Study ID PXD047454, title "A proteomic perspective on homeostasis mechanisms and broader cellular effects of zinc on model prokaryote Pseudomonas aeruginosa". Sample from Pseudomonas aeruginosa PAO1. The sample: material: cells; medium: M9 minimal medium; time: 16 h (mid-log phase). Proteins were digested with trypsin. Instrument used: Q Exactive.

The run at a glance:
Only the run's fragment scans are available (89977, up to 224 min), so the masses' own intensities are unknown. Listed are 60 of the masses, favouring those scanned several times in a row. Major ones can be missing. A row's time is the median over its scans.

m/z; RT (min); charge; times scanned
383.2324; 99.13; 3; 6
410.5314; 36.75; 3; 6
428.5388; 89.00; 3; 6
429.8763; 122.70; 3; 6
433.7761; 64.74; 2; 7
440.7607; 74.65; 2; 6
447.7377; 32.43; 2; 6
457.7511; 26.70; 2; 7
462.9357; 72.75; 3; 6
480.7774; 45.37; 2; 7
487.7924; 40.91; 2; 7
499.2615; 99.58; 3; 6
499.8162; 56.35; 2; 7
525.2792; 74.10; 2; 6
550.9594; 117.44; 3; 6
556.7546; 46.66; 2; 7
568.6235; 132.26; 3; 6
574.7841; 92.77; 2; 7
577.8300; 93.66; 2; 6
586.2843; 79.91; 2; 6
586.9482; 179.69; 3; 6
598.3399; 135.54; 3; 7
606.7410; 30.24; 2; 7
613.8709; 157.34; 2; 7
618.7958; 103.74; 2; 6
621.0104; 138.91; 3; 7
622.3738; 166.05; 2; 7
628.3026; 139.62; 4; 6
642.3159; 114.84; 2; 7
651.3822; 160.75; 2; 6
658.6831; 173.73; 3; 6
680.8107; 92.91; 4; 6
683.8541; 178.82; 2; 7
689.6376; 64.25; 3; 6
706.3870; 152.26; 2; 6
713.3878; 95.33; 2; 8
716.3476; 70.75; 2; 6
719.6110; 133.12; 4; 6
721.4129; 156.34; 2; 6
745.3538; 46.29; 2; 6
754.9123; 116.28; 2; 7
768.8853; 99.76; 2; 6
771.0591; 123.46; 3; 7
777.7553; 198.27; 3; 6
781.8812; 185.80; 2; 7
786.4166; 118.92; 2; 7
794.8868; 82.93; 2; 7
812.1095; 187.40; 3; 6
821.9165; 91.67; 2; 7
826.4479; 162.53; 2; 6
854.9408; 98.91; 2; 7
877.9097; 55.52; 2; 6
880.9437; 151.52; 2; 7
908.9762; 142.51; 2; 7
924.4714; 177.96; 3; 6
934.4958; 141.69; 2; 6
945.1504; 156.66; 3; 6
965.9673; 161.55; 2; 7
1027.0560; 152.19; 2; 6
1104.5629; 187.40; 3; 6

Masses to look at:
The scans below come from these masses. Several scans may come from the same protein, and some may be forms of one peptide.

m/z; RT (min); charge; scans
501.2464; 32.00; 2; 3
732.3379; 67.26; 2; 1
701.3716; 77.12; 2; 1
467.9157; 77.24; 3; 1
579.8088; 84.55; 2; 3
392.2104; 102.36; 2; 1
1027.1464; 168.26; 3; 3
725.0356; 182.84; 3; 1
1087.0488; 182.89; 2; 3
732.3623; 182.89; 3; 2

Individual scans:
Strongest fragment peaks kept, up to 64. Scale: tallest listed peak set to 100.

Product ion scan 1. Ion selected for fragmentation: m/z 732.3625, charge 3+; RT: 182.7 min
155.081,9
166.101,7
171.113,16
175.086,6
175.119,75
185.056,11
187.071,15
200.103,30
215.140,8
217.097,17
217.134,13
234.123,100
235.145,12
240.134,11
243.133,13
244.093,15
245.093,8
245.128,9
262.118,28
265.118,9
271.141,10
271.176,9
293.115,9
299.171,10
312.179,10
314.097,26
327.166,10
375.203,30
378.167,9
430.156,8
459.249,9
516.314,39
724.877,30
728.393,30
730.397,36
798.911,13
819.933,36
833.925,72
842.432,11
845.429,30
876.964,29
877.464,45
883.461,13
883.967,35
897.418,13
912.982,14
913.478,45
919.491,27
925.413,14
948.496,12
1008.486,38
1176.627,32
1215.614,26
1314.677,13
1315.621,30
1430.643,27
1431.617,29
Interpretation: not identified

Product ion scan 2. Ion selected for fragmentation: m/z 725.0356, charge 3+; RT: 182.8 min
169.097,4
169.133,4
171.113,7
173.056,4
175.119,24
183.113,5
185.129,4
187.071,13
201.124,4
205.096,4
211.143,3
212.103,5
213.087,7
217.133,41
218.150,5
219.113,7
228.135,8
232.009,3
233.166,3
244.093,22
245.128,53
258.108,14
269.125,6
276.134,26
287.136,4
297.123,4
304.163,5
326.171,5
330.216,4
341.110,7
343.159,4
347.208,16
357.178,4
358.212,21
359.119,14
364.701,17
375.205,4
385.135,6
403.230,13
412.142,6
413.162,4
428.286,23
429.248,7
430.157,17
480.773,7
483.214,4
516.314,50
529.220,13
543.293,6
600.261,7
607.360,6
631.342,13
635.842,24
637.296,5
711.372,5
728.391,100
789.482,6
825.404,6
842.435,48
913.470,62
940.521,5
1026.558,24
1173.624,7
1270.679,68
Interpretation: GDADAVAFGVPFIANPDLVER
Match confidence: 99%
Next best: n/a
Matched peaks: [(171.113, "int(AV)"), (173.056, "b2"), (175.119, "y1"), (185.129, "int(IA)"), (187.071, "int(DA)"), (205.096, "int(FG)"), (212.103, "int(NP)"), (213.087, "int(PD)"), (217.133, "int(PF-CO)"), (219.113, "int(AF)"), (244.093, "b3"), (245.128, "int(PF)"), (258.108, "int(ADA)"), (276.134, "int(AFG)"), (287.136, "y2-NH3"), (304.163, "y2"), (326.171, "int(PDL)"), (341.110, "b4-H2O"), (357.178, "int(ADAV)"), (358.212, "int(PFI)"), (359.119, "b4"), (364.701, "y6++"), (375.205, "int(VAFG)"), (403.230, "y3"), (412.142, "b5-H2O"), (429.248, "int(PFIA)"), (430.157, "b5"), (516.314, "y4"), (529.220, "b6"), (543.293, "int(PFIAN)"), (600.261, "b7"), (631.342, "y5"), (635.842, "y11++"), (711.372, "y6-NH3"), (728.391, "y6"), (825.404, "y7-NH3"), (842.435, "y7"), (913.470, "y8"), (1026.558, "y9"), (1173.624, "y10"), (1270.679, "y11")]

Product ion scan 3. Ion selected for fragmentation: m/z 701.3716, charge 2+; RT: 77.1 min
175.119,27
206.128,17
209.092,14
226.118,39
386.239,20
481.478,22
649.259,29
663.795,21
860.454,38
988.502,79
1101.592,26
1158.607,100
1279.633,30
Interpretation: DKGLQAEDVIASR
Match confidence: 90%
Next best: n/a
Matched peaks: [(175.119, "y1"), (226.118, "b2-H2O"), (860.454, "y8"), (988.502, "y9"), (1101.592, "y10"), (1158.607, "y11")]

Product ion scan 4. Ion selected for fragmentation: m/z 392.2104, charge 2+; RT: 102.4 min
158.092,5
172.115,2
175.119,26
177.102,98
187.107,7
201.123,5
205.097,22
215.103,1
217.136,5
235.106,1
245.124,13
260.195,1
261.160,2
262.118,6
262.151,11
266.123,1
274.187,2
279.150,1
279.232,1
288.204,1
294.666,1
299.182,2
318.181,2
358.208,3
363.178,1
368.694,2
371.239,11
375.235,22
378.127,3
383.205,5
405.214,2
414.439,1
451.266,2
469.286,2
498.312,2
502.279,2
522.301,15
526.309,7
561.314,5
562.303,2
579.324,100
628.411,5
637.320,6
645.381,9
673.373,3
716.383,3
Interpretation: GFGFISR
Match confidence: 99%
Next best: n/a
Matched peaks: [(158.092, "y1-NH3"), (175.119, "y1"), (177.102, "a2"), (201.123, "int(IS)"), (205.097, "b2"), (245.124, "y2-NH3"), (261.160, "int(FI)"), (262.118, "b3"), (262.151, "y2"), (318.181, "int(GFI)"), (358.208, "y3-NH3"), (375.235, "y3"), (383.205, "precursor-H2O++"), (405.214, "int(GFIS)"), (522.301, "y4"), (561.314, "y5-H2O"), (562.303, "y5-NH3"), (579.324, "y5")]

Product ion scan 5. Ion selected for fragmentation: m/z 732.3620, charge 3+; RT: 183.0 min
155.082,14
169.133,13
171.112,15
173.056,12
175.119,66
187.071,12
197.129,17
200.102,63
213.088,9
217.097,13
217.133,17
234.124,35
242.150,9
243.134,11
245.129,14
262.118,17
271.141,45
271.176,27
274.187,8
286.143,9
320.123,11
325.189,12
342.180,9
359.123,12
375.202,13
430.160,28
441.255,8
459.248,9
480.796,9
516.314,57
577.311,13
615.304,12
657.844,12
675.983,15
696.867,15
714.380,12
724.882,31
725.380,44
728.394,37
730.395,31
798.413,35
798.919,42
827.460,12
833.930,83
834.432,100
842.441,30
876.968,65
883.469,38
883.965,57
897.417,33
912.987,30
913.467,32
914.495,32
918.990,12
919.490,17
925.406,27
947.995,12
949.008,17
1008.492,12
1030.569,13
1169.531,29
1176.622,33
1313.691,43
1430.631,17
Interpretation: unknown

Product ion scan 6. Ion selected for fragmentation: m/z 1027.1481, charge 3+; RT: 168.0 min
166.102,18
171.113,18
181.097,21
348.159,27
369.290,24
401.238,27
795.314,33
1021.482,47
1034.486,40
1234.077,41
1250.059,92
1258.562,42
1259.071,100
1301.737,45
Interpretation: QGAELNPPRPETFYTGGTEGYLDYPTLA and a sodium ion in place of a proton (+21.982 Da), position not fixed by the fragments
Match confidence: 40%
Next best: n/a
Matched peaks: [(401.238, "y4"), (1021.482, "precursor-NH3+++"), (1034.486, "y9"), (1234.077, "y22++"), (1250.059, "b23-NH3++"), (1258.562, "b23++"), (1259.071, "b23++ isotope")]

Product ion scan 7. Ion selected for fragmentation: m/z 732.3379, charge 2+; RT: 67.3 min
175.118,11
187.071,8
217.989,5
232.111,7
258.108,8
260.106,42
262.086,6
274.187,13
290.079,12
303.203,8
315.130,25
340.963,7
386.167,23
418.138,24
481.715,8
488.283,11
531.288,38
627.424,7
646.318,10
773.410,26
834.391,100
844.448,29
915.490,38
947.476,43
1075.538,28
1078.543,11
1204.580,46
Interpretation: VC[Carbamidomethyl]EQLTSDAGEVR
Match confidence: 90%
Next best: n/a
Matched peaks: [(175.118, "y1"), (232.111, "a2"), (258.108, "int(EQ)"), (260.106, "b2"), (262.086, "int(C[Carbamidomethyl]E-CO)"), (274.187, "y2"), (290.079, "int(C[Carbamidomethyl]E)"), (418.138, "int(C[Carbamidomethyl]EQ)"), (531.288, "y5"), (646.318, "y6"), (834.391, "y8"), (947.476, "y9"), (1075.538, "y10"), (1204.580, "y11")]
Probable co-eluting peptide: ADQAYAAGIDGQGVK/2 at m/z 732.36, with b2 187.071, y3 303.203, b3 315.130, b4 386.167, y5 488.283, y8 773.410, y9 844.448, y10 915.490

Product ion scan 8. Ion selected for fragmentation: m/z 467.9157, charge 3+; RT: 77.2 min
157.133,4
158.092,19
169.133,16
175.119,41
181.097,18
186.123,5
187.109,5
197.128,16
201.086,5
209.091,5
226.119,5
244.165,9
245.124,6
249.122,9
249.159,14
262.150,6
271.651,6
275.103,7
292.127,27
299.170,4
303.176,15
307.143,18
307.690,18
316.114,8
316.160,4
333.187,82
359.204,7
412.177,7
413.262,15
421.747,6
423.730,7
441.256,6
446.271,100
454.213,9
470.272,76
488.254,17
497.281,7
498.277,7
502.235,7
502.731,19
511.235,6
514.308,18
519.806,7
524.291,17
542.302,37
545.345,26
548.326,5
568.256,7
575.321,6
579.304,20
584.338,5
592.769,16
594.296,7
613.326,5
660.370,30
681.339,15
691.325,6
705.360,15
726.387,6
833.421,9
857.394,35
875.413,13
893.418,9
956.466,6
Interpretation: DKGLQAEDVIASR
Match confidence: 99%
Next best: n/a
Matched peaks: [(158.092, "y1-NH3"), (175.119, "y1"), (186.123, "int(KG)"), (201.086, "int(AE)"), (226.119, "b2-H2O"), (245.124, "y2-NH3"), (262.150, "y2"), (271.651, "b5++"), (299.170, "int(GLQ)"), (316.114, "int(AED)"), (316.160, "y3-NH3"), (333.187, "y3"), (446.271, "y4"), (524.291, "b5-H2O"), (542.302, "b5"), (545.345, "y5"), (613.326, "b6"), (660.370, "y6"), (857.394, "b8"), (956.466, "b9")]

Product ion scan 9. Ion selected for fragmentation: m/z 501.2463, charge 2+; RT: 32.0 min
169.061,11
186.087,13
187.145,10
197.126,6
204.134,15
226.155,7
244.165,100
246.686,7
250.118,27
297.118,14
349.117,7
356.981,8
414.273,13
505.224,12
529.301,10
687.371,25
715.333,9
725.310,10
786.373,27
Interpretation: EGQSADGLPK
Match confidence: 90%
Next best: n/a
Matched peaks: [(169.061, "b2-H2O"), (186.087, "int(GQ)"), (226.155, "y2-H2O"), (244.165, "y2"), (297.118, "b3-H2O"), (414.273, "y4"), (529.301, "y5"), (687.371, "y7")]

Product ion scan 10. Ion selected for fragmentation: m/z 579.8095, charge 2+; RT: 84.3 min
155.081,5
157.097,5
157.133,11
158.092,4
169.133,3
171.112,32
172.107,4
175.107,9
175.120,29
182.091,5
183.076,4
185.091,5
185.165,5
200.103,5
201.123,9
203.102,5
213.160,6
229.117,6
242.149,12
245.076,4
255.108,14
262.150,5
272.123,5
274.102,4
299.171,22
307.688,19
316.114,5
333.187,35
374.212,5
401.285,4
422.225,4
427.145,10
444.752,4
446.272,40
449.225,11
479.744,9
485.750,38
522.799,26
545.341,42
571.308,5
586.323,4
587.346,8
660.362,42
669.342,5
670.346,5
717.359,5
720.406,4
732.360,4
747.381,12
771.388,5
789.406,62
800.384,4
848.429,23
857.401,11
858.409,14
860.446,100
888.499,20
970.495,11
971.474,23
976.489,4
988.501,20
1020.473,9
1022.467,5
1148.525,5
Against scan 8, the neutral mass is about 243.12 Da lighter. Shared peaks include scan 8's y1, y2, y3, y4, y5 and y6.
Interpretation: GLQAEDVIASR
Match confidence: 99%
Next best: n/a
Matched peaks: [(158.092, "y1-NH3"), (171.112, "b2"), (172.107, "int(QA-CO)"), (175.120, "y1"), (185.165, "int(VI-CO)"), (200.103, "int(QA)"), (213.160, "int(VI)"), (242.149, "int(LQ)"), (245.076, "int(ED)"), (262.150, "y2"), (299.171, "b3"), (316.114, "int(AED)"), (333.187, "y3"), (446.272, "y4"), (485.750, "y9-H2O++"), (545.341, "y5"), (660.362, "y6"), (789.406, "y7"), (860.446, "y8"), (970.495, "y9-H2O"), (971.474, "y9-NH3"), (988.501, "y9")]
Probable co-eluting peptide: ALQTC[Carbamidomethyl]GELLR/2 at m/z 580.81, with y3 401.285, y5 587.346, y6 747.381, y7 848.429, y8 976.489

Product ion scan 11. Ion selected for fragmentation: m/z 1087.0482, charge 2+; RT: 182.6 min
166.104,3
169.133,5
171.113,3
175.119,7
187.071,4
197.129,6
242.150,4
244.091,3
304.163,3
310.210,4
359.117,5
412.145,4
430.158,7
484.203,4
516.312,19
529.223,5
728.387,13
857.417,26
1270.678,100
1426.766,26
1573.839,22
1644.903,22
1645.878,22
The same neutral mass as scan 2, in a different charge state and at about the same time. The peaks in common include scan 2's b4, b5, b6, y1, y2, y4, y6 and y11.
Interpretation: GDADAVAFGVPFIANPDLVER
Match confidence: 99%
Next best: n/a
Matched peaks: [(169.133, "int(VP-CO)"), (171.113, "int(AV)"), (175.119, "y1"), (187.071, "int(DA)"), (197.129, "int(VP)"), (242.150, "int(AVA)"), (244.091, "b3"), (304.163, "y2"), (359.117, "b4"), (412.145, "b5-H2O"), (430.158, "b5"), (516.312, "y4"), (529.223, "b6"), (728.387, "y6"), (1270.678, "y11"), (1426.766, "y13"), (1573.839, "y14")]

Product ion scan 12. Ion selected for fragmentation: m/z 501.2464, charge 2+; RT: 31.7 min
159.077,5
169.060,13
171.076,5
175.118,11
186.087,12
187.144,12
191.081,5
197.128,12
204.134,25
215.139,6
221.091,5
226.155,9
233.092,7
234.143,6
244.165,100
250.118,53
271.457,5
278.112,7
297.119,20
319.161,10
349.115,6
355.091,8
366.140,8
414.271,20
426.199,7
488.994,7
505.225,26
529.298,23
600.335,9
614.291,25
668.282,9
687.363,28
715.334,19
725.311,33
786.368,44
The same precursor as scan 9 and at about the same time. Shared peaks include that scan's y2, y4, y5 and y7.
Interpretation: EGQSADGLPK
Match confidence: 99%
Next best: n/a
Matched peaks: [(159.077, "a2"), (169.060, "b2-H2O"), (226.155, "y2-H2O"), (244.165, "y2"), (297.119, "b3-H2O"), (414.271, "y4"), (529.298, "y5"), (600.335, "y6"), (687.363, "y7")]

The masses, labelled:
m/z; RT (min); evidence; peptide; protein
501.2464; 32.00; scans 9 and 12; EGQSADGLPK; Large ribosomal RNA subunit accumulation protein YceD (Q9HZN3)
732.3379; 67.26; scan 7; VC[Carbamidomethyl]EQLTSDAGEVR; Large ribosomal RNA subunit accumulation protein YceD (Q9HZN3)
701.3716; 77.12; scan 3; DKGLQAEDVIASR; CSD domain-containing protein (A0A3M5DA05)
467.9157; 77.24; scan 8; DKGLQAEDVIASR; CSD domain-containing protein (A0A3M5DA05)
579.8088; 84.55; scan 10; GLQAEDVIASR; CSD domain-containing protein (A0A3M5DA05)
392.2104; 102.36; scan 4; GFGFISR; CSD domain-containing protein (A0A3M5DA05)
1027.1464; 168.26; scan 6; QGAELNPPRPETFYTGGTEGYLDYPTLA plus a sodium ion in place of a proton (+21.982 Da), site not determined (only a guess); xenB, if the peptide is right
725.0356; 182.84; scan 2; GDADAVAFGVPFIANPDLVER; xenB
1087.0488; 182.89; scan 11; GDADAVAFGVPFIANPDLVER; xenB
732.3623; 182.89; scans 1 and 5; not assigned; -

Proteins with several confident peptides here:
- Scans 3, 4, 8 and 10: 3 peptides of CSD domain-containing protein (ALP65_00800, A0A3M5DA05). These scans cover residues 150-156 and 191-203 of its 235 residues.
- Scans 7, 9 and 12: 2 peptides of Large ribosomal RNA subunit accumulation protein YceD (PA2971, Q9HZN3). These scans cover residues 34-46 and 95-104 of its 178 residues.